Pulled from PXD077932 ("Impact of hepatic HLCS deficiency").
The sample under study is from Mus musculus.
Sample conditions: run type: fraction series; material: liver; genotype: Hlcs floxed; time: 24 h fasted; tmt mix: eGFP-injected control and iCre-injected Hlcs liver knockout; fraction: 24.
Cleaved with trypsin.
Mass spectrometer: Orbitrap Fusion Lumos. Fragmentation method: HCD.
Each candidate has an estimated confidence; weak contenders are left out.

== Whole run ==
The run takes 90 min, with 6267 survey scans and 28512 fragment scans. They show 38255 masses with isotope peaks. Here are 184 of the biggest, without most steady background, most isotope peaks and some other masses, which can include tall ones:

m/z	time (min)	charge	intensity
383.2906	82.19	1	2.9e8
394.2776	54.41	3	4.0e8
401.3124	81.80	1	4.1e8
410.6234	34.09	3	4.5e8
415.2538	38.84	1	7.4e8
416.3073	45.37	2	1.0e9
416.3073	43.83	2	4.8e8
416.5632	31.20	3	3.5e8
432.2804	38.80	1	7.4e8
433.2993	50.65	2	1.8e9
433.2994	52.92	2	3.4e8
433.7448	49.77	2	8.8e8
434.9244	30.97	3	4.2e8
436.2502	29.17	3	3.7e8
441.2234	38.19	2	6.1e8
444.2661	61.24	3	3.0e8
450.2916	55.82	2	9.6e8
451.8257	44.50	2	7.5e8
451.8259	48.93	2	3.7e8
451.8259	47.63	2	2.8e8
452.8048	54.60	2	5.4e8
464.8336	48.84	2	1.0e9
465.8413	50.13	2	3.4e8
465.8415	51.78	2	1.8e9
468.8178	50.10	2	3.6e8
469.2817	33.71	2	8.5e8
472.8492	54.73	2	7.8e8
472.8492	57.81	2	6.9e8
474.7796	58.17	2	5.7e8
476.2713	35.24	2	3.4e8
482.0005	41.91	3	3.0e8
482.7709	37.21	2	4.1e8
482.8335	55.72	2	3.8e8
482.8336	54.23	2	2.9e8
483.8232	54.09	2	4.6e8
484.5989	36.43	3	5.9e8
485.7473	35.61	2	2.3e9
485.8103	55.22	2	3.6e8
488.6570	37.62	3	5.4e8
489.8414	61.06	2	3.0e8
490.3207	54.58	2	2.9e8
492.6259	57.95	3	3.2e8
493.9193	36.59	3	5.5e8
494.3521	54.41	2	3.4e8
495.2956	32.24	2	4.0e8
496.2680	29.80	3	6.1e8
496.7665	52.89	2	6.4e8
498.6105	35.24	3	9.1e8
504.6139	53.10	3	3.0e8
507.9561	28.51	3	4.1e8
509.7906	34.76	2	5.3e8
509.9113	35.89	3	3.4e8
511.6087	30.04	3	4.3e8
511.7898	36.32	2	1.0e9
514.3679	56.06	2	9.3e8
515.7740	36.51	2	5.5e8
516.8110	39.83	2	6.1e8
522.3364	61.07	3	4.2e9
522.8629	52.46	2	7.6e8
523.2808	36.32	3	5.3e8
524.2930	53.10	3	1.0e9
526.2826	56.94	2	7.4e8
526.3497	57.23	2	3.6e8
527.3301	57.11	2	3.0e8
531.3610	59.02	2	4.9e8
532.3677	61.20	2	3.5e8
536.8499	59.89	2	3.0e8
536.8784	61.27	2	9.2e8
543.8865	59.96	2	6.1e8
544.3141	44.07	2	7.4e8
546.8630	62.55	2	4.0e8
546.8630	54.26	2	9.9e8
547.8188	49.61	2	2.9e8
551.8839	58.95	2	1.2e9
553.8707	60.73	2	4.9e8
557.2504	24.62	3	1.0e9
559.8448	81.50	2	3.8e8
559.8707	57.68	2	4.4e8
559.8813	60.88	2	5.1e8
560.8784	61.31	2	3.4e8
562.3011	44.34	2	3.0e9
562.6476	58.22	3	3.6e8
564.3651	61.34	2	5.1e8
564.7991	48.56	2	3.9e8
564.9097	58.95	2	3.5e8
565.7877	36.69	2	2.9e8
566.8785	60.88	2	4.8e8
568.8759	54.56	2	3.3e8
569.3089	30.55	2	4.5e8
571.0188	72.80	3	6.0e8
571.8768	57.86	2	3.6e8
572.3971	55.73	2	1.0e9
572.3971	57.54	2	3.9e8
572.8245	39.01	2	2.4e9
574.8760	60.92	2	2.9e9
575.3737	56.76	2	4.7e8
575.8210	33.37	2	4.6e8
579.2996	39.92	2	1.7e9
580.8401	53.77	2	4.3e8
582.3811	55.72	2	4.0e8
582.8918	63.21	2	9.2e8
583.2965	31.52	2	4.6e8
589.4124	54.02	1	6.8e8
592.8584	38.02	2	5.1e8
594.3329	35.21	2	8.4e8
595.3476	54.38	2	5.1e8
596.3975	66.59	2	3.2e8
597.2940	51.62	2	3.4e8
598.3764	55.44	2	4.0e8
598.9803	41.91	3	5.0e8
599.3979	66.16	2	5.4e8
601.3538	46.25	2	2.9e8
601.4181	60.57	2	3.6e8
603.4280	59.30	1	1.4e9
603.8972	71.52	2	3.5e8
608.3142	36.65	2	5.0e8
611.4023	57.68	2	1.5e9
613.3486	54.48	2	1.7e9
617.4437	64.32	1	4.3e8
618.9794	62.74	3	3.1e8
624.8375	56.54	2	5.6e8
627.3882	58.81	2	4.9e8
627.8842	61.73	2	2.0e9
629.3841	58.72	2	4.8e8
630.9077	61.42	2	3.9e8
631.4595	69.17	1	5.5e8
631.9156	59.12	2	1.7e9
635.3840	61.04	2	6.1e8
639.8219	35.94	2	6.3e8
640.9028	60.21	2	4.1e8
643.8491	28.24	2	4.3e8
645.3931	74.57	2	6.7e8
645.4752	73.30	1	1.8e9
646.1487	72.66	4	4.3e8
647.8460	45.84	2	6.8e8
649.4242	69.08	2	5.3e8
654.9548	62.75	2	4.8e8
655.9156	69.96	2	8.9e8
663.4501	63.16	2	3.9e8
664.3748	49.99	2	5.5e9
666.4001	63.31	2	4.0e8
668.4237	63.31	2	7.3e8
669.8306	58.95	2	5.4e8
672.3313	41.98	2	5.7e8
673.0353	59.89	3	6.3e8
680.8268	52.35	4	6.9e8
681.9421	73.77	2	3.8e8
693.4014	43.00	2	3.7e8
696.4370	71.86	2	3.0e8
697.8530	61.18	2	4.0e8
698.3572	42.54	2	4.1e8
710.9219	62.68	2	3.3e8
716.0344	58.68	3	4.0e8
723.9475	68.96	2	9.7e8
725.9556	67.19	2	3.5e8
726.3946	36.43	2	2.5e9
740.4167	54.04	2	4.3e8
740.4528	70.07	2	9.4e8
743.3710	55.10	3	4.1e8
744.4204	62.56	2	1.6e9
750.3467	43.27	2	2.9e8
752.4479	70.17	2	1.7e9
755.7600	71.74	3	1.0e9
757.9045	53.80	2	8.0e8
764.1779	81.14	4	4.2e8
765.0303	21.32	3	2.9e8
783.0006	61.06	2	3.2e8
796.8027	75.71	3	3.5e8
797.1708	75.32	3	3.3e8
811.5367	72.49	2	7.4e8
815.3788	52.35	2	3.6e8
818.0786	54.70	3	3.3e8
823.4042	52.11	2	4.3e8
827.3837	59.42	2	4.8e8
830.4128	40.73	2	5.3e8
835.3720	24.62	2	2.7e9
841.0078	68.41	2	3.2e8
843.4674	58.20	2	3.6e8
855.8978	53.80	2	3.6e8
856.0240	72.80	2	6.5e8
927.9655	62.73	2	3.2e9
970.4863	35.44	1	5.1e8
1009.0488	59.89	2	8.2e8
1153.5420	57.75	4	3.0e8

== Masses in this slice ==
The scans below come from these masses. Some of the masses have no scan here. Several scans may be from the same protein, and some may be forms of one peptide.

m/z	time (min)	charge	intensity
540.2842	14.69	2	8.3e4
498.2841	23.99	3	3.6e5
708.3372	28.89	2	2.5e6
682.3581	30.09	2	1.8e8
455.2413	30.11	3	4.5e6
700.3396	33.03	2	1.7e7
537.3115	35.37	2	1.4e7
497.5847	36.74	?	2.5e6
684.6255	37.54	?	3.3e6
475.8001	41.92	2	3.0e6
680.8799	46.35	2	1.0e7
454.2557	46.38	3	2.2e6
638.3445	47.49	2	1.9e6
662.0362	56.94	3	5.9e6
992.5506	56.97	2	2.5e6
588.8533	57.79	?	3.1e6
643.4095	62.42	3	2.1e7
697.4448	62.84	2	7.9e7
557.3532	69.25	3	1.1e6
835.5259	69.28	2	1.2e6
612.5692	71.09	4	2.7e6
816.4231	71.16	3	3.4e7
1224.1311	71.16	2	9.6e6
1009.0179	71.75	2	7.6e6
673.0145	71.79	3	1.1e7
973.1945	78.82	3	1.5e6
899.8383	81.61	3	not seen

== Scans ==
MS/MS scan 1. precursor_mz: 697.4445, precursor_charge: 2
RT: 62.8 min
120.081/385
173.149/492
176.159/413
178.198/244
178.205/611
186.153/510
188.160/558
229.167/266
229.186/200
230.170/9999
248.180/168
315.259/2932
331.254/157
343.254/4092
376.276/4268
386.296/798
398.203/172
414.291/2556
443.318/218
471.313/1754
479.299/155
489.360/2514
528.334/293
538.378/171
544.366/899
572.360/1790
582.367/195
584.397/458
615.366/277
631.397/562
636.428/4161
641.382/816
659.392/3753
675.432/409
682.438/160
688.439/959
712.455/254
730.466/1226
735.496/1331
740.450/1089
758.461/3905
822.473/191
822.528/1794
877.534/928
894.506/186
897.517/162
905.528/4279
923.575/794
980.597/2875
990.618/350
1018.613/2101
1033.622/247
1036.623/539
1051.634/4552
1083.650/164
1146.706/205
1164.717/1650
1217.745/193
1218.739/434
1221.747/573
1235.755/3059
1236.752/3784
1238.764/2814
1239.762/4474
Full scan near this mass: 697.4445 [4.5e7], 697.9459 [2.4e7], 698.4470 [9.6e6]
ID: [TMT6plex]-LAGTSVFLK[TMT6plex] - 99%
Marked peaks: 120.081 F immonium | 230.170 tag ion | 315.259 a1 | 343.254 b1 | 376.276 y1 | 386.296 a2 | 414.291 b2 | 443.318 a3 | 471.313 b3 | 489.360 y2 | 544.366 a4 | 572.360 b4 | 631.397 a5 | 636.428 y3 | 641.382 b5-H2O | 659.392 b5 | 688.439 precursor-H2O++ | 730.466 a6 | 735.496 y4 | 740.450 b6-H2O | 758.461 b6 | 822.528 y5 | 877.534 a7 | 905.528 b7 | 923.575 y6 | 980.597 y7 | 990.618 a8 | 1018.613 b8 | 1033.622 y8-H2O | 1051.634 y8

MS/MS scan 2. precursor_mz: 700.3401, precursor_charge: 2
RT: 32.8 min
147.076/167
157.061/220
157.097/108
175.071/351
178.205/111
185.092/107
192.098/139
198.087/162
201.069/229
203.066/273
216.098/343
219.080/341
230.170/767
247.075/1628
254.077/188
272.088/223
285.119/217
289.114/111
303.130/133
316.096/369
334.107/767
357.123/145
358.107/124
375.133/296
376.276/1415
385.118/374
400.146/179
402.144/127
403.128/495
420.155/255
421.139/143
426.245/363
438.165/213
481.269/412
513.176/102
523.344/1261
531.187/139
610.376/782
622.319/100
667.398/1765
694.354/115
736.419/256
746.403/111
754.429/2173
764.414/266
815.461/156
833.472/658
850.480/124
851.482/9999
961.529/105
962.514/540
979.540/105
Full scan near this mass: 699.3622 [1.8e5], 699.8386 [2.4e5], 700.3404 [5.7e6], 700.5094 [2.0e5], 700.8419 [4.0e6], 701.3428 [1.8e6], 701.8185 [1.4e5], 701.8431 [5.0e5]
ID: MDSSQPSGSFK[TMT6plex] - 99%
Marked peaks: 147.076 internal SS-CO | 157.061 internal SS-H2O | 157.097 internal PS-CO | 175.071 internal SS | 185.092 internal PS | 198.087 internal SQ-H2O | 203.066 internal DS | 216.098 internal SQ | 219.080 a2 | 230.170 tag ion | 247.075 b2 | 285.119 internal SSQ-H2O | 303.130 internal SSQ | 316.096 b3-H2O | 334.107 b3 | 376.276 y1 | 403.128 b4-H2O | 421.139 b4 | 426.245 y6++ | 481.269 y7-H2O++ | 523.344 y2 | 531.187 b5-H2O | 610.376 y3 | 667.398 y4 | 736.419 y5-H2O | 754.429 y5 | 833.472 y6-H2O | 851.482 y6 | 961.529 y7-H2O | 962.514 y7-NH3 | 979.540 y7

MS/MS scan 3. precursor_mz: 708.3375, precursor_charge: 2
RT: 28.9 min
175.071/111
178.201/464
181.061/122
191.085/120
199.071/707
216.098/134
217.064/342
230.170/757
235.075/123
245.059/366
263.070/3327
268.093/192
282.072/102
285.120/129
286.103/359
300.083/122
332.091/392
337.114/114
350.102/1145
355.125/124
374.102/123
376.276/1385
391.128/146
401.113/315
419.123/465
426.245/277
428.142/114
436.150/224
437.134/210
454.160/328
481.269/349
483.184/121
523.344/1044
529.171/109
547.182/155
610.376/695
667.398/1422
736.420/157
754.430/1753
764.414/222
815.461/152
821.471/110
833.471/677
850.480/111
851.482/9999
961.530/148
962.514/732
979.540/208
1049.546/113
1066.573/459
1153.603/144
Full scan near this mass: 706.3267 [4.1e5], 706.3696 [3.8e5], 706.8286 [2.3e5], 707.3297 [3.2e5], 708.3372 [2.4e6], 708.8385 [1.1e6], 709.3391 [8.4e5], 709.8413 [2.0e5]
Against scan 2, the neutral mass is about 15.99 Da heavier. Shared peaks include that scan's y1, y2, y3, y4, y5, y6, y6++ and y7. Shifted by that mass: that scan's b2 to 263.070, b3 to 350.102, b4 to 437.134.
ID: M[Oxidation]DSSQPSGSFK[TMT6plex] - 99%
Marked peaks: 175.071 internal SS | 199.071 b2-CH4SO | 216.098 internal SQ | 230.170 tag ion | 235.075 a2 | 245.059 b2-H2O | 263.070 b2 | 286.103 b3-CH4SO | 332.091 b3-H2O | 350.102 b3 | 376.276 y1 | 419.123 b4-H2O | 426.245 y6++ | 437.134 b4 | 481.269 y7-H2O++ | 523.344 y2 | 547.182 b5-H2O | 610.376 y3 | 667.398 y4 | 736.420 y5-H2O | 754.430 y5 | 833.471 y6-H2O | 851.482 y6 | 961.530 y7-H2O | 962.514 y7-NH3 | 979.540 y7 | 1049.546 y8-NH3 | 1066.573 y8 | 1153.603 y9

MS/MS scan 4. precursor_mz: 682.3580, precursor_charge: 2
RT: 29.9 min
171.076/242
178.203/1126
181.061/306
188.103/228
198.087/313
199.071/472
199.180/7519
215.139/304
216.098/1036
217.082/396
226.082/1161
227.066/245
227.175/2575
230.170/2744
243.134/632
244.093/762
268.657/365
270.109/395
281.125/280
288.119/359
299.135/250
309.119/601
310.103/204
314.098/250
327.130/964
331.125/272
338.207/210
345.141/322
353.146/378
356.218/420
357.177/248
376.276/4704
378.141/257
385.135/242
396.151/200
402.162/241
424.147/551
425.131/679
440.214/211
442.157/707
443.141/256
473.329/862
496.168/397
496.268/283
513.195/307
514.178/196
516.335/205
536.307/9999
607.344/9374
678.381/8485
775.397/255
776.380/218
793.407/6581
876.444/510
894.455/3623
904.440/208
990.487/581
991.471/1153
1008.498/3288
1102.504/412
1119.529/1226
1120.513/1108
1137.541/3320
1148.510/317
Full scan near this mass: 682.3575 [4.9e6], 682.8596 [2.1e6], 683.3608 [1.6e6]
ID: LIENTDAAC[Carbamidomethyl]K[TMT6plex] - 99%
Marked peaks: 188.103 internal NT-CO | 198.087 internal NT-H2O | 199.071 internal TD-H2O | 199.180 a2 | 215.139 internal IE-CO | 216.098 internal NT | 217.082 internal TD | 226.082 internal EN-H2O | 227.175 b2 | 230.170 tag ion | 243.134 internal IE | 244.093 internal EN | 270.109 internal TDA-H2O | 288.119 internal TDA | 327.130 internal ENT-H2O | 331.125 internal NTD | 338.207 b3-H2O | 345.141 internal ENT | 356.218 b3 | 357.177 internal IEN | 376.276 y1 | 402.162 internal NTDA | 536.307 y2 | 607.344 y3 | 678.381 y4 | 775.397 y5-H2O | 776.380 y5-NH3 | 793.407 y5 | 876.444 y6-H2O | 894.455 y6 | 990.487 y7-H2O | 991.471 y7-NH3 | 1008.498 y7 | 1119.529 y8-H2O | 1120.513 y8-NH3 | 1137.541 y8

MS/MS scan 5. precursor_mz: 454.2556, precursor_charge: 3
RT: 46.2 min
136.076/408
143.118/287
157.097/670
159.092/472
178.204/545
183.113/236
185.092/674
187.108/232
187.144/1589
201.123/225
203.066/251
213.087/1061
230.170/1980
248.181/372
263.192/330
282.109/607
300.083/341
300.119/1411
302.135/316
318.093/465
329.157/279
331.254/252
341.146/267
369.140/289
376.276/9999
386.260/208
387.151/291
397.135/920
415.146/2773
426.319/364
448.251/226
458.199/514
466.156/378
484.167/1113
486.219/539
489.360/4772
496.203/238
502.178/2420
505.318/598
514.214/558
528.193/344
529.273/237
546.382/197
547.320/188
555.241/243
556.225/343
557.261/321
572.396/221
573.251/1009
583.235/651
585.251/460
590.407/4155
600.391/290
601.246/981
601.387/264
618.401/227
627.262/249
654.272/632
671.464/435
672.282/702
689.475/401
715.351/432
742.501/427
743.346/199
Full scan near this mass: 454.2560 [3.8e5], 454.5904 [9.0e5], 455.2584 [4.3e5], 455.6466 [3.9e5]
ID: SPDSDVAVTLK[TMT6plex] - 99%
Marked peaks: 157.097 a2 | 183.113 internal VT-H2O | 185.092 b2 | 201.123 internal VT | 203.066 internal DS | 213.087 internal PD | 230.170 tag ion | 282.109 b3-H2O | 300.083 internal DSD-H2O | 300.119 b3 | 302.135 internal SDV | 318.093 internal DSD | 369.140 b4-H2O | 376.276 y1 | 387.151 b4 | 415.146 internal PDSD | 448.251 precursor-H2O+++ | 484.167 b5-H2O | 489.360 y2 | 502.178 b5 | 514.214 internal PDSDV | 572.396 y3-H2O | 573.251 a6 | 583.235 b6-H2O | 585.251 internal PDSDVA | 590.407 y3 | 601.246 b6 | 654.272 b7-H2O | 671.464 y4-H2O | 672.282 b7 | 689.475 y4 | 742.501 y5-H2O

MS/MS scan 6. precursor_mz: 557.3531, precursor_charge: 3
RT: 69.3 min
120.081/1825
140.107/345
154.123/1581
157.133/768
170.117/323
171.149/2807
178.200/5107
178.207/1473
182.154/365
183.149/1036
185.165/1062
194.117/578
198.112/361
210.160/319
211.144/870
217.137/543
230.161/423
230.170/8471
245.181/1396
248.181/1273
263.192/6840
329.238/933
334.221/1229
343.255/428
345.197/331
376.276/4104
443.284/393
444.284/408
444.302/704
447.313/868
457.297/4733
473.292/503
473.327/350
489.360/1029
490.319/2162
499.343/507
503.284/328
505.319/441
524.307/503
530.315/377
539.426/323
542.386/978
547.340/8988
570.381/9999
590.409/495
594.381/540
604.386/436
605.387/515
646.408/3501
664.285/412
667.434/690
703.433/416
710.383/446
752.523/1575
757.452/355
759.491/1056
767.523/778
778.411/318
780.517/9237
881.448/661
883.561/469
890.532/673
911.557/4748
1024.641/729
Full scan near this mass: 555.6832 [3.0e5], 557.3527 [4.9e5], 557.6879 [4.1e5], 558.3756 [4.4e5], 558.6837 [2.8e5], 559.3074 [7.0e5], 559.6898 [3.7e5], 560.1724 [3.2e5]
ID: [TMT6plex]-VQIPIMLVGNK[TMT6plex] - 99%
Marked peaks: 183.149 internal IP-CO | 211.144 internal IP | 230.170 tag ion | 329.238 b1 | 376.276 y1 | 457.297 b2 | 473.292 y2-NH3 | 490.319 y2 | 530.315 y3-NH3 | 542.386 a3 | 547.340 y3 | 570.381 b3 | 646.408 y4 | 667.434 b4 | 752.523 a5 | 759.491 y5 | 780.517 b5 | 883.561 a6 | 890.532 y6 | 911.557 b6 | 1024.641 b7

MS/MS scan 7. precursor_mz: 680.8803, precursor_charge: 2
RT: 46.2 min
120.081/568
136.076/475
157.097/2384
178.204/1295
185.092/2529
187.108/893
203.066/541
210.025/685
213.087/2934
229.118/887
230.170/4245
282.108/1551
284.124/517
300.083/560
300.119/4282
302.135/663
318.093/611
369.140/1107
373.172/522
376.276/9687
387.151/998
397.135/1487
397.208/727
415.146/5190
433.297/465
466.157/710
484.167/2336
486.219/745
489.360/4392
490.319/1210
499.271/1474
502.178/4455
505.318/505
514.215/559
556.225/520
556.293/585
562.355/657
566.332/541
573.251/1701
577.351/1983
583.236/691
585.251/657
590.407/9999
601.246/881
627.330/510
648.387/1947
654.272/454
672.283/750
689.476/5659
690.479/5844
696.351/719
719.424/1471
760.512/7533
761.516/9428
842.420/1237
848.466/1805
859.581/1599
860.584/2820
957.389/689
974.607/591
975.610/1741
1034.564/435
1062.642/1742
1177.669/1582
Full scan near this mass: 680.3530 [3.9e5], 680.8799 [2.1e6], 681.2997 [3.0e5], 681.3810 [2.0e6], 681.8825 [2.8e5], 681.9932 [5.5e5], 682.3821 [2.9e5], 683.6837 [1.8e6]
Same neutral mass as scan 5, at another charge and at about the same time. Shared peaks include that scan's b4, b5, b6, b7, y1, y2, y3 and y4.
ID: SPDSDVAVTLK[TMT6plex] - 99%
Marked peaks: 157.097 a2 | 185.092 b2 | 203.066 internal DS | 213.087 internal PD | 230.170 tag ion | 282.108 b3-H2O | 284.124 internal SDV-H2O | 300.083 internal DSD-H2O | 300.119 b3 | 302.135 internal SDV | 318.093 internal DSD | 369.140 b4-H2O | 373.172 internal SDVA | 376.276 y1 | 387.151 b4 | 415.146 internal PDSD | 484.167 b5-H2O | 489.360 y2 | 502.178 b5 | 514.215 internal PDSDV | 573.251 a6 | 583.236 b6-H2O | 585.251 internal PDSDVA | 590.407 y3 | 601.246 b6 | 654.272 b7-H2O | 672.283 b7 | 689.476 y4 | 760.512 y5 | 859.581 y6 | 974.607 y7

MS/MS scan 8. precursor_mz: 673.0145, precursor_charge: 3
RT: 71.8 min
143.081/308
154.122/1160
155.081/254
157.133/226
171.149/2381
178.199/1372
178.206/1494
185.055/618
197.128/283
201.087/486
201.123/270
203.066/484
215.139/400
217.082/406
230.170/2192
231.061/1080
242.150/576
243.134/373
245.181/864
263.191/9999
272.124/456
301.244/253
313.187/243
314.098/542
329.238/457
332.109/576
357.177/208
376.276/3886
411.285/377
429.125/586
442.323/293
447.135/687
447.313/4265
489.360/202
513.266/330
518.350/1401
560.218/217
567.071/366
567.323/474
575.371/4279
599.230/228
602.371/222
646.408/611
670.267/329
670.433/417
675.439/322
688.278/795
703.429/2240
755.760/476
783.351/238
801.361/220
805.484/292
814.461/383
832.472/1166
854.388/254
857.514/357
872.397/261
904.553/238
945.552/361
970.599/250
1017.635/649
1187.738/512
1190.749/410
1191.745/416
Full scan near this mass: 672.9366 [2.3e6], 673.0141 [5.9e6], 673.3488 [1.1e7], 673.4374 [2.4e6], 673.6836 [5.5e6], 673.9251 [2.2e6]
ID: DDTDLGALAAEIEGAGAAK[TMT6plex] - 99%
Marked peaks: 143.081 internal AA | 201.087 internal AE | 203.066 a2 | 215.139 internal EI-CO | 217.082 internal DT | 230.170 tag ion | 231.061 b2 | 242.150 internal LGA | 243.134 internal EI | 272.124 internal AAE | 313.187 internal GALA | 314.098 b3-H2O | 332.109 b3 | 357.177 internal DLGA | 376.276 y1 | 429.125 b4-H2O | 447.135 b4 | 447.313 y2 | 518.350 y3 | 560.218 b5 | 575.371 y4 | 599.230 b6-H2O | 646.408 y5 | 670.267 b7-H2O | 688.278 b7 | 703.429 y6 | 783.351 b8-H2O | 801.361 b8 | 814.461 y7-H2O | 832.472 y7 | 854.388 b9-H2O | 872.397 b9 | 945.552 y8

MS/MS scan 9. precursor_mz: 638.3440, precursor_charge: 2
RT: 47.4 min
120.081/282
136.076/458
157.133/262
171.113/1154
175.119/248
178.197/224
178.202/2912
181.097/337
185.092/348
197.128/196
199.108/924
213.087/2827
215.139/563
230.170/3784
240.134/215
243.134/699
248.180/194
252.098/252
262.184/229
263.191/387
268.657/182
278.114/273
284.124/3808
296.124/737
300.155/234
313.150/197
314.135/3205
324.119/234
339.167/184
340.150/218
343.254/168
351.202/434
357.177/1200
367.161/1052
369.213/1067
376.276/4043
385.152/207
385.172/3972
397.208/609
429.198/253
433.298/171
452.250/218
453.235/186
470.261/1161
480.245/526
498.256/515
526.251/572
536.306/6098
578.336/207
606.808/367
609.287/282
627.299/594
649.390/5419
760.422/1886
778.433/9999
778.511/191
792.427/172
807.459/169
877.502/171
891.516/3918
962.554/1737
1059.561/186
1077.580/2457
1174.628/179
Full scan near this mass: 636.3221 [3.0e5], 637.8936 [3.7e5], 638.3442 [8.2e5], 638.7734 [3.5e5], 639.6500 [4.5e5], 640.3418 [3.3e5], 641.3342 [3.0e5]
ID: no peptide assigned

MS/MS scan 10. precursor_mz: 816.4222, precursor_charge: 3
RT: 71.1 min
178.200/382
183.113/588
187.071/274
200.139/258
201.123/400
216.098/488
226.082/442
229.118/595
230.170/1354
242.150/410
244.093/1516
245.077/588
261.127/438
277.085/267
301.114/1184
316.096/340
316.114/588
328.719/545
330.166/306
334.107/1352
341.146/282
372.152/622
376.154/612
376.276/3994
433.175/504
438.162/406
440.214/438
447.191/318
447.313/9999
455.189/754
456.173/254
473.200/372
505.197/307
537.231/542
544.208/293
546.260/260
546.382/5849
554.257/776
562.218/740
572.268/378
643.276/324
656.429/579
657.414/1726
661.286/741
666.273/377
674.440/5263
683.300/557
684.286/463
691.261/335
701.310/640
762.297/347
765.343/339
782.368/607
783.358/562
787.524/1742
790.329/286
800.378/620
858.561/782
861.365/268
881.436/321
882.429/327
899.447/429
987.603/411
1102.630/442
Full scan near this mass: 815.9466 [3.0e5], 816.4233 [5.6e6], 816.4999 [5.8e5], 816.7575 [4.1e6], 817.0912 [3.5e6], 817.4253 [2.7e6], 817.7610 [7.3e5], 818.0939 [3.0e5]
ID: NEGATVEVVGEM[Oxidation]LDEAIQVAK[TMT6plex] - 99%
Marked peaks: 183.113 internal TV-H2O | 187.071 internal EG | 201.123 internal TV | 216.098 a2 | 226.082 b2-H2O | 229.118 internal VE | 230.170 tag ion | 242.150 internal IQ | 244.093 b2 | 245.077 internal DE | 261.127 internal M[Oxidation]L | 277.085 internal EM[Oxidation] | 301.114 b3 | 316.096 internal GEM[Oxidation]-H2O | 316.114 internal DEA | 330.166 internal TVE | 334.107 internal GEM[Oxidation] | 372.152 b4 | 376.154 internal M[Oxidation]LD | 376.276 y1 | 433.175 internal VGEM[Oxidation] | 447.191 internal GEM[Oxidation]L | 447.313 y2 | 455.189 b5-H2O | 456.173 b5-NH3 | 473.200 b5 | 505.197 internal EM[Oxidation]LD | 546.382 y3 | 554.257 b6-H2O | 572.268 b6 | 656.429 y4-H2O | 657.414 y4-NH3 | 674.440 y4 | 683.300 b7-H2O | 684.286 b7-NH3 | 701.310 b7 | 782.368 b8-H2O | 783.358 b8-NH3 | 787.524 y5 | 800.378 b8 | 858.561 y6 | 881.436 b9-H2O | 899.447 b9 | 987.603 y7 | 1102.630 y8

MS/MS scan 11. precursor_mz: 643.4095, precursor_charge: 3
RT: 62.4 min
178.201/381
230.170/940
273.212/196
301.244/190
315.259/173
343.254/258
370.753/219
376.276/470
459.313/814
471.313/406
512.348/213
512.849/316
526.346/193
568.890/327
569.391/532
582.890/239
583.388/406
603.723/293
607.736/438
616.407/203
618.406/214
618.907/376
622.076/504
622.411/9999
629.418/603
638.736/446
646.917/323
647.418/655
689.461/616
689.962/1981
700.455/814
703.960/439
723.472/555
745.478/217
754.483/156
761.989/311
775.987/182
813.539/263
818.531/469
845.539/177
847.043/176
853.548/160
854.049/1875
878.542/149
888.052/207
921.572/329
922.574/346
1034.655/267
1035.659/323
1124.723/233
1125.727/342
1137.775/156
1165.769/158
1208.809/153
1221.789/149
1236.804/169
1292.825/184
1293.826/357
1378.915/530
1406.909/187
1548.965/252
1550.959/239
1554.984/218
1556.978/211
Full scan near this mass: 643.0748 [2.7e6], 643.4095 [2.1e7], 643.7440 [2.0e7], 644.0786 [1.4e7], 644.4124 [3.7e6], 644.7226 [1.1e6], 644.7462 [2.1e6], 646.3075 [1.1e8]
ID: [TMT6plex]-LQLRPTLIAGIM[Oxidation]K[TMT6plex] - 90%
Marked peaks: 230.170 tag ion | 315.259 a1 | 343.254 b1 | 370.753 b4++ | 376.276 y1 | 459.313 y2-CH4SO | 471.313 b2 | 526.346 b7++ | 582.890 b8++ | 618.406 b9++ | 622.076 precursor-CH4SO+++ | 629.418 y4-CH4SO | 646.917 b10++ | 700.455 y5-CH4SO | 723.472 b4-NH3 | 813.539 y6-CH4SO | 921.572 b6-NH3 | 922.574 b6-NH3 iso1 | 1034.655 b7-NH3 | 1035.659 b7-NH3 iso1 | 1124.723 y9-CH4SO | 1292.825 b10

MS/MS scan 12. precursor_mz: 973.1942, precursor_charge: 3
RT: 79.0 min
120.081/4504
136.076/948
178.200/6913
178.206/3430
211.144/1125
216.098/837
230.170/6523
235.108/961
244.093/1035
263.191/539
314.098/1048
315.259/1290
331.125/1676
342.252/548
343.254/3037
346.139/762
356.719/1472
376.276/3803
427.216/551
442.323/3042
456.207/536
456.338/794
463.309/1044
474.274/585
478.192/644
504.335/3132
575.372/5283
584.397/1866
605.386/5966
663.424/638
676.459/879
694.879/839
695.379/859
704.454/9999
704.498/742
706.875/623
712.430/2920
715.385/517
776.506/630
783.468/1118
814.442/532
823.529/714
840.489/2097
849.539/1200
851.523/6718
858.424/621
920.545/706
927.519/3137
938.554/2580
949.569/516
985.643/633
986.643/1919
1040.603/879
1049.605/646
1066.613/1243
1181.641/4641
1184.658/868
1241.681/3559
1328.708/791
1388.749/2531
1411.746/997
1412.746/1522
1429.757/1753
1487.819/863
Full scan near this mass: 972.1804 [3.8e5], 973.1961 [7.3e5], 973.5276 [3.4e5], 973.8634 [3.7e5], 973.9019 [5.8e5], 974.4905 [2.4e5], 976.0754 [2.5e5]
ID: none found
Part of the spectrum fits: [TMT6plex]-LVYVFSQDFTVFGGSLSGAHAQK[TMT6plex] (3+, m/z 972.86): 376.276 y1 | 442.323 b2 | 504.335 y2 | 575.372 y3 | 605.386 b3 | 704.454 b4 | 712.430 y4 | 783.468 y5 | 840.489 y6 | 851.523 b5 | 927.519 y7 | 938.554 b6 | 1040.603 y8 | 1066.613 b7 | 1181.641 b8 | 1184.658 y10 | 1241.681 y11 | 1328.708 b9 | 1388.749 y12 | 1429.757 b10 | 1487.819 y13

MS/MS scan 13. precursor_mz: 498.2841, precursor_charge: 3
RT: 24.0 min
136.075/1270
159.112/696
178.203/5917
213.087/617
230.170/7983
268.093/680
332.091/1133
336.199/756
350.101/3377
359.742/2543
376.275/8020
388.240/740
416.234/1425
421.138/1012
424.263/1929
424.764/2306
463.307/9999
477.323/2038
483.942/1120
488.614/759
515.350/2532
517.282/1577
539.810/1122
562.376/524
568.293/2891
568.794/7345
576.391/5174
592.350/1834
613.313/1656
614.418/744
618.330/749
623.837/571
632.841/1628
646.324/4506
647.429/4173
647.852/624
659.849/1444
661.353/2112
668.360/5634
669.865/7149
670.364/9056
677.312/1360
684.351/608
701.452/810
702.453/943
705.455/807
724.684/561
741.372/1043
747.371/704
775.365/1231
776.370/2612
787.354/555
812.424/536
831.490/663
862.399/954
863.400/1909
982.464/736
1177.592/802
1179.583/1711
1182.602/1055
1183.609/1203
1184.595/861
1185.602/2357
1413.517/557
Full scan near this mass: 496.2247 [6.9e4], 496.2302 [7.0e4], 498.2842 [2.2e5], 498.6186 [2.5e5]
ID: [TMT6plex]-GETEESVRK[TMT6plex] - 95%
Marked peaks: 230.170 tag ion | 359.742 y4++ | 376.275 y1 | 388.240 a2 | 416.234 b2 | 424.263 y5++ | 515.350 y2-NH3 | 517.282 b3 | 614.418 y3-NH3 | 618.330 a4 | 646.324 b4 | 701.452 y4-NH3 | 747.371 a5 | 775.365 b5 | 862.399 b6

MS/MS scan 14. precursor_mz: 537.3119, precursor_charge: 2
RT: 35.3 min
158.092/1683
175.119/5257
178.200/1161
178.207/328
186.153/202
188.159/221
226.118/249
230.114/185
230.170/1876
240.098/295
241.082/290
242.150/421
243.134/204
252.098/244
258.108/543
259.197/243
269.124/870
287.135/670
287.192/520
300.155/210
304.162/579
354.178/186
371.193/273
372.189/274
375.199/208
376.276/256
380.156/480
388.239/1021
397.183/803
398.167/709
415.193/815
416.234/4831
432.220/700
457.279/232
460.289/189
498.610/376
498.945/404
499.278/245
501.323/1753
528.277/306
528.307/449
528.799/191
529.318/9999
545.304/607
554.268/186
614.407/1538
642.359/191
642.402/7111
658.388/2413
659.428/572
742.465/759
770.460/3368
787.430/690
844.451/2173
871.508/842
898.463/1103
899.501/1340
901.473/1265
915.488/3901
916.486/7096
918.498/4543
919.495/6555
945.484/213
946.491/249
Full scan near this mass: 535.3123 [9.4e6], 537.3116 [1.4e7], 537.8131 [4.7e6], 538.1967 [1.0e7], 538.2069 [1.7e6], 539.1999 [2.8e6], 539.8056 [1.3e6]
ID: [TMT6plex]-GELLQER - 50%; else [TMT6plex]-GELIQER - 50%
These differ only by I and L, which have the same mass.
Marked peaks, assuming the first: 158.092 y1-NH3 | 175.119 y1 | 230.114 internal QE-CO | 230.170 tag ion | 240.098 internal QE-H2O | 242.150 internal LQ | 243.134 internal EL | 258.108 internal QE | 259.197 a1 | 287.135 y2-NH3 | 287.192 b1 | 304.162 y2 | 371.193 internal LQE | 388.239 a2 | 415.193 y3-NH3 | 416.234 b2 | 432.220 y3 | 501.323 a3 | 528.277 y4-NH3 | 528.307 precursor-H2O++ | 528.799 precursor-NH3++ | 529.318 b3 | 545.304 y4 | 614.407 a4 | 642.402 b4 | 658.388 y5 | 742.465 a5 | 770.460 b5 | 787.430 y6 | 871.508 a6 | 899.501 b6

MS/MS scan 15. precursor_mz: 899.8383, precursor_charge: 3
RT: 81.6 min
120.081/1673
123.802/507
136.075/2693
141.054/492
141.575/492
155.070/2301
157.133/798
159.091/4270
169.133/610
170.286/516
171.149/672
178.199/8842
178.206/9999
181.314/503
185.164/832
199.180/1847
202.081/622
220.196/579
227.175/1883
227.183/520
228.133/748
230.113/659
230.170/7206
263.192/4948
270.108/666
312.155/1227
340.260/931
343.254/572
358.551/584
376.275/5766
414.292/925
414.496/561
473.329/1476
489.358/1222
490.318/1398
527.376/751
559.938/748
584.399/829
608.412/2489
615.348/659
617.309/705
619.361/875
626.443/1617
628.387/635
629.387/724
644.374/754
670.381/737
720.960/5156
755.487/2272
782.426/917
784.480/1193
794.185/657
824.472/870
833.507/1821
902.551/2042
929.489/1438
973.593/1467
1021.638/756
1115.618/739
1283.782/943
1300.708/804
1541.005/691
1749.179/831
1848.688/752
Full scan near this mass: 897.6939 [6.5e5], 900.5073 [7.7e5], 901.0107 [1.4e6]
ID: [TMT6plex]-AIIVEFAQQGLNAALFYENK[TMT6plex] - 99%
Marked peaks: 120.081 F immonium | 136.075 Y immonium | 230.170 tag ion | 376.275 y1 | 414.292 b2 | 490.318 y2 | 527.376 b3 | 619.361 y3 | 626.443 b4 | 755.487 b5 | 782.426 y4 | 902.551 b6 | 929.489 y5 | 973.593 b7

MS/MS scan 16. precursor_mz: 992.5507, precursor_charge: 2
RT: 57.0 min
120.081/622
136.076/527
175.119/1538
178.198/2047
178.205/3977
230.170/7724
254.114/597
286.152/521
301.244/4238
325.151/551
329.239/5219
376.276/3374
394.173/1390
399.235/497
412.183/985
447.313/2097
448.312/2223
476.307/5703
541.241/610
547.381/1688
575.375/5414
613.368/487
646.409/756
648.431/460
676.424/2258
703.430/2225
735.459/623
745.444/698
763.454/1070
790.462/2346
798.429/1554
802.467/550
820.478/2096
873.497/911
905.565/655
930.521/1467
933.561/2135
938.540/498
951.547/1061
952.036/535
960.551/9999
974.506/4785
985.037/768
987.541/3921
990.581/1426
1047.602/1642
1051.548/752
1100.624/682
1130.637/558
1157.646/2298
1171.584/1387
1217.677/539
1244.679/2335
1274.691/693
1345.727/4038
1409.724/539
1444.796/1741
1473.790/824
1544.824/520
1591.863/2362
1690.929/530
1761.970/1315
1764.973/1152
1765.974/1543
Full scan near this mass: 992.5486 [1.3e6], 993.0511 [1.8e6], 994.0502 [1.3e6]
ID: [TMT6plex]-VFVTSGLGGM[Oxidation]SGAQAK[TMT6plex] - 99%
Marked peaks: 120.081 F immonium | 230.170 tag ion | 301.244 a1 | 329.239 b1 | 376.276 y1 | 447.313 y2 | 448.312 a2 | 476.307 b2 | 547.381 a3 | 575.375 b3 | 646.409 y4 | 648.431 a4 | 676.424 b4 | 703.430 y5 | 735.459 a5 | 745.444 b5-H2O | 763.454 b5 | 790.462 y6 | 802.467 b6-H2O | 820.478 b6 | 873.497 y7-CH4SO | 905.565 a7 | 930.521 y8-CH4SO | 933.561 b7 | 960.551 precursor-CH4SO++ | 987.541 y9-CH4SO | 990.581 b8 | 1047.602 b9 | 1051.548 y9 | 1100.624 y10-CH4SO | 1130.637 b10-CH4SO | 1157.646 y11-CH4SO | 1217.677 b11-CH4SO | 1244.679 y12-CH4SO | 1274.691 b12-CH4SO | 1345.727 y13-CH4SO | 1409.724 b13 | 1444.796 y14-CH4SO | 1473.790 b14-CH4SO | 1544.824 b15-CH4SO | 1591.863 y15-CH4SO

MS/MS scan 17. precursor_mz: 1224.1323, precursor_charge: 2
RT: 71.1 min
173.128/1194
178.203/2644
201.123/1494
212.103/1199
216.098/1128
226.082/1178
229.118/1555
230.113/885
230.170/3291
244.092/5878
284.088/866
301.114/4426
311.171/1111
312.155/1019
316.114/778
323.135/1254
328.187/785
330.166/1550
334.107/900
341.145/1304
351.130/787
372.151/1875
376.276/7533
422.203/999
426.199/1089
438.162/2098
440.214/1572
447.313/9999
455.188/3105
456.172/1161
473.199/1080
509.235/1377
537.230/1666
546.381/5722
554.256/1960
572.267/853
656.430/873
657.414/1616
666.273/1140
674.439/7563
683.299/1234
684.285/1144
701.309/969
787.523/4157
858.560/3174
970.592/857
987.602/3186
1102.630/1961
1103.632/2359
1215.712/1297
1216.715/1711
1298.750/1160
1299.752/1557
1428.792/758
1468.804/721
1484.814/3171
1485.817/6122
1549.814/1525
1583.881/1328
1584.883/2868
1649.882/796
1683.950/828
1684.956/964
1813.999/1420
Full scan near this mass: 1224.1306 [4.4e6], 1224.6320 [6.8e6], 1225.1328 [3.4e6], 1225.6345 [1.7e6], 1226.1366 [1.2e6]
Same neutral mass as scan 10, in a different charge state and at about the same time. The peaks in common include that scan's y1, y2, y3, y4, y5, y6, y7 and y8.
ID: NEGATVEVVGEM[Oxidation]LDEAIQVAK[TMT6plex] - 99%
Marked peaks: 173.128 internal TV-CO | 201.123 internal TV | 212.103 internal GAT-H2O | 216.098 a2 | 226.082 b2-H2O | 229.118 internal VE | 230.113 internal GAT | 230.170 tag ion | 244.092 b2 | 284.088 b3-NH3 | 301.114 b3 | 312.155 internal TVE-H2O | 316.114 internal DEA | 328.187 internal VEV | 330.166 internal TVE | 334.107 internal GEM[Oxidation] | 372.151 b4 | 376.276 y1 | 447.313 y2 | 455.188 b5-H2O | 456.172 b5-NH3 | 473.199 b5 | 546.381 y3 | 554.256 b6-H2O | 572.267 b6 | 656.430 y4-H2O | 657.414 y4-NH3 | 674.439 y4 | 683.299 b7-H2O | 684.285 b7-NH3 | 701.309 b7 | 787.523 y5 | 858.560 y6 | 987.602 y7 | 1102.630 y8 | 1103.632 y8 iso1 | 1215.712 y9 | 1216.715 y9 iso1 | 1298.750 y10-CH4SO | 1299.752 y10-CH4SO iso1 | 1484.814 y12-CH4SO | 1583.881 y13-CH4SO

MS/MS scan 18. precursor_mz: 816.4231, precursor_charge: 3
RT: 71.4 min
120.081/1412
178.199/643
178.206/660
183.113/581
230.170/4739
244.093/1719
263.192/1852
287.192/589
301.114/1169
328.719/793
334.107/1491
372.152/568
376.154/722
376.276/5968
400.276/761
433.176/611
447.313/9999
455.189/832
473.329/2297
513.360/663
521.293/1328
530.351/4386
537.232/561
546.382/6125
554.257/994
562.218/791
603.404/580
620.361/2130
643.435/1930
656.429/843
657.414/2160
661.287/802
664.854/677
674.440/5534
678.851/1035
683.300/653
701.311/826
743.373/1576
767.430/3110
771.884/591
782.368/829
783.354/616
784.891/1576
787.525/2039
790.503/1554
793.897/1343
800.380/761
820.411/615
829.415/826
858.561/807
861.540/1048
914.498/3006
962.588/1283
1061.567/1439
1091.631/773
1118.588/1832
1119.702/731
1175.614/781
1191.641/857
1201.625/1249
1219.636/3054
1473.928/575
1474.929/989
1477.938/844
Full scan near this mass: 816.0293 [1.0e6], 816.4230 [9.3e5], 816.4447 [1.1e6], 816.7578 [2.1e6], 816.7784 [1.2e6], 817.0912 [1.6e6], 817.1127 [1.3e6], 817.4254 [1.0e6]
Same neutral mass as scan 17, in a different charge state and at about the same time. Recurring here: scan 17's b4, b7, y1, y2, y3, y4, y5 and y6.
ID: NEGATVEVVGEM[Oxidation]LDEAIQVAK[TMT6plex] - 99%
Marked peaks: 230.170 tag ion | 244.093 b2 | 301.114 b3 | 334.107 internal GEM[Oxidation] | 372.152 b4 | 376.154 internal M[Oxidation]LD | 376.276 y1 | 433.176 internal VGEM[Oxidation] | 447.313 y2 | 455.189 b5-H2O | 546.382 y3 | 554.257 b6-H2O | 656.429 y4-H2O | 657.414 y4-NH3 | 674.440 y4 | 683.300 b7-H2O | 701.311 b7 | 782.368 b8-H2O | 783.354 b8-NH3 | 787.525 y5 | 800.380 b8 | 858.561 y6

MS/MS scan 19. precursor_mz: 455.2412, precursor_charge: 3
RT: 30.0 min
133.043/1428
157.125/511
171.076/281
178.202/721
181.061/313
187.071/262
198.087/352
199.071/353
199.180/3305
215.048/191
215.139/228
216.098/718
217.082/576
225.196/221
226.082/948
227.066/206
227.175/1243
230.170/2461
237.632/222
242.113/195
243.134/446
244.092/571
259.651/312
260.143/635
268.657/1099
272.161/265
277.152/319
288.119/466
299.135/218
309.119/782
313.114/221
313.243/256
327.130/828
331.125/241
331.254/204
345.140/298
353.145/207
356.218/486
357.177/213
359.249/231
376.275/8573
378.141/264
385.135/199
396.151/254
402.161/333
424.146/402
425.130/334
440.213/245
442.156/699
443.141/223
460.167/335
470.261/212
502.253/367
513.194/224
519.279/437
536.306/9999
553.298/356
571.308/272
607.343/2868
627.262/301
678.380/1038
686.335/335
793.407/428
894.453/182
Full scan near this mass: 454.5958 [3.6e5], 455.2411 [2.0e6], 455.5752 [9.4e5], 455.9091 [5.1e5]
The same neutral mass as scan 4, at another charge and at about the same time. The peaks in common include scan 4's b2, b3, y1, y2, y3, y4, y5 and y6.
ID: LIENTDAAC[Carbamidomethyl]K[TMT6plex] - 99%
Marked peaks: 133.043 C(cam) immonium | 187.071 internal DA | 198.087 internal NT-H2O | 199.071 internal TD-H2O | 199.180 a2 | 215.139 internal IE-CO | 216.098 internal NT | 217.082 internal TD | 226.082 internal EN-H2O | 227.175 b2 | 230.170 tag ion | 243.134 internal IE | 244.092 internal EN | 260.143 y2-NH3++ | 268.657 y2++ | 288.119 internal TDA | 313.114 internal NTD-H2O | 327.130 internal ENT-H2O | 331.125 internal NTD | 345.140 internal ENT | 356.218 b3 | 357.177 internal IEN | 359.249 y1-NH3 | 376.275 y1 | 402.161 internal NTDA | 460.167 internal ENTD | 470.261 b4 | 519.279 y2-NH3 | 536.306 y2 | 553.298 b5-H2O | 571.308 b5 | 607.343 y3 | 678.380 y4 | 686.335 b6 | 793.407 y5 | 894.453 y6

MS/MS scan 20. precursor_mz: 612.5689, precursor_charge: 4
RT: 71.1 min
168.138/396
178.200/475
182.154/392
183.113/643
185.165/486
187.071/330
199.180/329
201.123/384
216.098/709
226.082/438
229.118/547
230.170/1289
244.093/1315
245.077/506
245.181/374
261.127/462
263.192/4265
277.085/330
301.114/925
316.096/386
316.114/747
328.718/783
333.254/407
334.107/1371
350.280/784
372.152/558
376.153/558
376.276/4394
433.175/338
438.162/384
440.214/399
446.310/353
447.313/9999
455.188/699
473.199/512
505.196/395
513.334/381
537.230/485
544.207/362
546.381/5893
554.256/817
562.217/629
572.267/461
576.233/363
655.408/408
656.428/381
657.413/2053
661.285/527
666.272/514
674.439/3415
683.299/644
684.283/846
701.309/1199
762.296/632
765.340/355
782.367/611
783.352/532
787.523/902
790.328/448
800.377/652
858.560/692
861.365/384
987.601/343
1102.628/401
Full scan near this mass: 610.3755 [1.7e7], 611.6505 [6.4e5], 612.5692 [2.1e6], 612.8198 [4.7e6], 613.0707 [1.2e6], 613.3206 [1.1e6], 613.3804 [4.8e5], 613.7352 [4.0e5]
Same neutral mass as scan 18, at another charge and at about the same time. Recurring here: scan 18's b7, b8, y1, y2, y3, y4, y5 and y6.
ID: NEGATVEVVGEM[Oxidation]LDEAIQVAK[TMT6plex] - 99%
Marked peaks: 183.113 internal TV-H2O | 187.071 internal EG | 201.123 internal TV | 216.098 a2 | 226.082 b2-H2O | 229.118 internal VE | 230.170 tag ion | 244.093 b2 | 245.077 internal DE | 261.127 internal M[Oxidation]L | 277.085 internal EM[Oxidation] | 301.114 b3 | 316.096 internal GEM[Oxidation]-H2O | 316.114 internal DEA | 334.107 internal GEM[Oxidation] | 372.152 b4 | 376.153 internal M[Oxidation]LD | 376.276 y1 | 433.175 internal VGEM[Oxidation] | 447.313 y2 | 455.188 b5-H2O | 473.199 b5 | 505.196 internal EM[Oxidation]LD | 546.381 y3 | 554.256 b6-H2O | 572.267 b6 | 656.428 y4-H2O | 657.413 y4-NH3 | 674.439 y4 | 683.299 b7-H2O | 684.283 b7-NH3 | 701.309 b7 | 782.367 b8-H2O | 783.352 b8-NH3 | 787.523 y5 | 800.377 b8 | 858.560 y6 | 987.601 y7 | 1102.628 y8

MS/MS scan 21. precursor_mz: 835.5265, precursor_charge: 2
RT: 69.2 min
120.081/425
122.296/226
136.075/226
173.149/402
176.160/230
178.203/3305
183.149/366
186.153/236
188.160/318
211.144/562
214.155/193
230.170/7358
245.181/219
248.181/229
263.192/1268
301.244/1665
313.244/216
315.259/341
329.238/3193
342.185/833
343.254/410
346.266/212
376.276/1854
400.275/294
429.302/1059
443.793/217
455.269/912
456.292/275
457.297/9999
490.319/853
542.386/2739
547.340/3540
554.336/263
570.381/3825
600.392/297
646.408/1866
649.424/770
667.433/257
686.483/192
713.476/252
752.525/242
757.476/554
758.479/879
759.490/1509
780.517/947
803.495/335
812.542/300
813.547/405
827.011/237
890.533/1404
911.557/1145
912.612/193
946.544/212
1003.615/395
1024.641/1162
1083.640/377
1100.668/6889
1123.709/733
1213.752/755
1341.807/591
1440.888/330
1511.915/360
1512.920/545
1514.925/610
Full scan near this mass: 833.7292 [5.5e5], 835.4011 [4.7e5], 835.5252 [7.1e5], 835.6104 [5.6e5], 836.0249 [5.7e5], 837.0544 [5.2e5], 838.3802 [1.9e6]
Same neutral mass as scan 6, at another charge and at about the same time. The peaks in common include scan 6's b6, b7, y1, y2, y3, y4, y5 and y6.
ID: [TMT6plex]-VQIPIMLVGNK[TMT6plex] - 99%
Marked peaks: 183.149 internal IP-CO | 211.144 internal IP | 230.170 tag ion | 301.244 a1 | 329.238 b1 | 342.185 internal PIM | 376.276 y1 | 429.302 a2 | 455.269 internal IPIM | 457.297 b2 | 490.319 y2 | 542.386 a3 | 547.340 y3 | 554.336 internal PIMLV | 570.381 b3 | 646.408 y4 | 649.424 b4-H2O | 667.433 b4 | 752.525 a5 | 759.490 y5 | 780.517 b5 | 827.011 precursor-NH3++ | 890.533 y6 | 911.557 b6 | 1003.615 y7 | 1024.641 b7 | 1083.640 y8-NH3 | 1100.668 y8 | 1123.709 b8 | 1213.752 y9 | 1341.807 y10

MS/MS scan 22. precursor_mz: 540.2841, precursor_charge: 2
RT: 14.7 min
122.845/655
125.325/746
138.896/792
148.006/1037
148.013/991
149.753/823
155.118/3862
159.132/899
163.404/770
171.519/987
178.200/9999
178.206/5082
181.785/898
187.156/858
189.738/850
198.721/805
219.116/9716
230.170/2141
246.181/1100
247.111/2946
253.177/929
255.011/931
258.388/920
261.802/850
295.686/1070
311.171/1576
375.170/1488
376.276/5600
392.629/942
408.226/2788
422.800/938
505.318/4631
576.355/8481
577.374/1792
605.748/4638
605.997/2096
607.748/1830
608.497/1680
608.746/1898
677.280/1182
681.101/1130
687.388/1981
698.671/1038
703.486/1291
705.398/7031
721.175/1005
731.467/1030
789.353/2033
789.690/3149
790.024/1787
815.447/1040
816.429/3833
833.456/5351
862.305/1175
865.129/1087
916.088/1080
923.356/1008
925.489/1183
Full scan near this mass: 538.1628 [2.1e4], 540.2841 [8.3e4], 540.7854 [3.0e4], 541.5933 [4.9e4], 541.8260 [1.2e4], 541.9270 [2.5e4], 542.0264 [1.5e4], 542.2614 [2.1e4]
ID: not identified

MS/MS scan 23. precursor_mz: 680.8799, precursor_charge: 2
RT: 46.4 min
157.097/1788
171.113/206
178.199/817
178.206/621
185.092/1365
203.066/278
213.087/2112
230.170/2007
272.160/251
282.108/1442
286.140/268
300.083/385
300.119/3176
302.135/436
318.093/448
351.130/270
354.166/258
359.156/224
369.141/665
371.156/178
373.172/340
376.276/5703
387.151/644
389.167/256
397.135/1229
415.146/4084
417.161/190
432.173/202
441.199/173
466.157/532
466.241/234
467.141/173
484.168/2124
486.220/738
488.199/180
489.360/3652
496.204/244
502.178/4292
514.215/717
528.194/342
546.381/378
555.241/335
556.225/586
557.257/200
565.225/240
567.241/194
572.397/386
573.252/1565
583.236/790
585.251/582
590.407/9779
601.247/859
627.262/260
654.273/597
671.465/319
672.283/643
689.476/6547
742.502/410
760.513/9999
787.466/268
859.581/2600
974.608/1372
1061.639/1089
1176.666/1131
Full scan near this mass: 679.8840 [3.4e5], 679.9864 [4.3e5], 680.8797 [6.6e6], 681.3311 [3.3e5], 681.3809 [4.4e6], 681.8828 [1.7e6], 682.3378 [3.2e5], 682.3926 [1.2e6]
Same neutral mass as scan 5, in a different charge state and at about the same time. Recurring here: scan 5's b4, b5, b6, b7, y1, y2, y3 and y4.
ID: SPDSDVAVTLK[TMT6plex] - 99%
Marked peaks: 157.097 a2 | 171.113 internal VA | 185.092 b2 | 203.066 internal DS | 213.087 internal PD | 230.170 tag ion | 272.160 internal AVT | 282.108 b3-H2O | 286.140 internal DVA | 300.083 internal DSD-H2O | 300.119 b3 | 302.135 internal SDV | 318.093 internal DSD | 359.156 a4 | 369.141 b4-H2O | 373.172 internal SDVA | 376.276 y1 | 387.151 b4 | 415.146 internal PDSD | 417.161 internal DSDV | 484.168 b5-H2O | 489.360 y2 | 502.178 b5 | 514.215 internal PDSDV | 572.397 y3-H2O | 573.252 a6 | 583.236 b6-H2O | 585.251 internal PDSDVA | 590.407 y3 | 601.247 b6 | 654.273 b7-H2O | 671.465 y4-H2O | 672.283 b7 | 689.476 y4 | 742.502 y5-H2O | 760.513 y5 | 859.581 y6 | 974.608 y7 | 1061.639 y8 | 1176.666 y9

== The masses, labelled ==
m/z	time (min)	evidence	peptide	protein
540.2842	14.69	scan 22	unassigned	-
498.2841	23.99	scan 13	[TMT6plex]-GETEESVRK[TMT6plex]	Bod1l
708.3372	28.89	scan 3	M[Oxidation]DSSQPSGSFK[TMT6plex]	Sds
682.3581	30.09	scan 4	LIENTDAAC[Carbamidomethyl]K[TMT6plex]	Gstk1
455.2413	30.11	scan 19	LIENTDAAC[Carbamidomethyl]K[TMT6plex]	Gstk1
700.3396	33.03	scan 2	MDSSQPSGSFK[TMT6plex]	Sds
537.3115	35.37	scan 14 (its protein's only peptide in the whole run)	[TMT6plex]-GELLQER (I or L uncertain)	Evc2 (or a close relative) (rests on one peptide)
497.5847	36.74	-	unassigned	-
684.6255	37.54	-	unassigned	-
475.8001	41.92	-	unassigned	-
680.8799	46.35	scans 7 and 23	SPDSDVAVTLK[TMT6plex]	Eif5b
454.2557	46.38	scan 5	SPDSDVAVTLK[TMT6plex]	Eif5b
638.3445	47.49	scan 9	unassigned	-
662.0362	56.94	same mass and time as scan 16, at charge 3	[TMT6plex]-VFVTSGLGGM[Oxidation]SGAQAK[TMT6plex]	Uroc1
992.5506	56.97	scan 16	[TMT6plex]-VFVTSGLGGM[Oxidation]SGAQAK[TMT6plex]	Uroc1
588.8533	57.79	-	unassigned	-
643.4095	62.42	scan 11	[TMT6plex]-LQLRPTLIAGIM[Oxidation]K[TMT6plex]	Gstk1
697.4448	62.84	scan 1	[TMT6plex]-LAGTSVFLK[TMT6plex]	Sds
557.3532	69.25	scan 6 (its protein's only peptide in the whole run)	[TMT6plex]-VQIPIMLVGNK[TMT6plex]	Rheb (rests on one peptide)
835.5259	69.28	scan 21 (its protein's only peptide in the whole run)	[TMT6plex]-VQIPIMLVGNK[TMT6plex]	Rheb (rests on one peptide)
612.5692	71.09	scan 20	NEGATVEVVGEM[Oxidation]LDEAIQVAK[TMT6plex]	Sds
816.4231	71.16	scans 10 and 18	NEGATVEVVGEM[Oxidation]LDEAIQVAK[TMT6plex]	Sds
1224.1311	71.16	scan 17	NEGATVEVVGEM[Oxidation]LDEAIQVAK[TMT6plex]	Sds
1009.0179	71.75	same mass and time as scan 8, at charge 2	DDTDLGALAAEIEGAGAAK[TMT6plex]	Eif5b
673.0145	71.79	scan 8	DDTDLGALAAEIEGAGAAK[TMT6plex]	Eif5b
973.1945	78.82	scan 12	unassigned	-
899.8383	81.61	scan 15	[TMT6plex]-AIIVEFAQQGLNAALFYENK[TMT6plex]	Eif5b

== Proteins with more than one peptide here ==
- Scans 1, 2, 3, 10, 17, 18 and 20: 3 peptides of L-serine dehydratase/L-threonine deaminase (Sds, Q8VBT2). These scans cover residues 22-41 and 101-121 of its 327 residues.
- Scans 4, 11 and 19: 2 peptides of Glutathione S-transferase kappa 1 (Gstk1, Q9DCM2). These scans cover residues 37-49 and 168-177 of its 226 residues.
- Scans 5, 7, 8, 15 and 23: 3 peptides of Eukaryotic translation initiation factor 5B (Eif5b, Q05D44). These scans cover residues 15-33, 763-773 and 789-808 of its 1216 residues.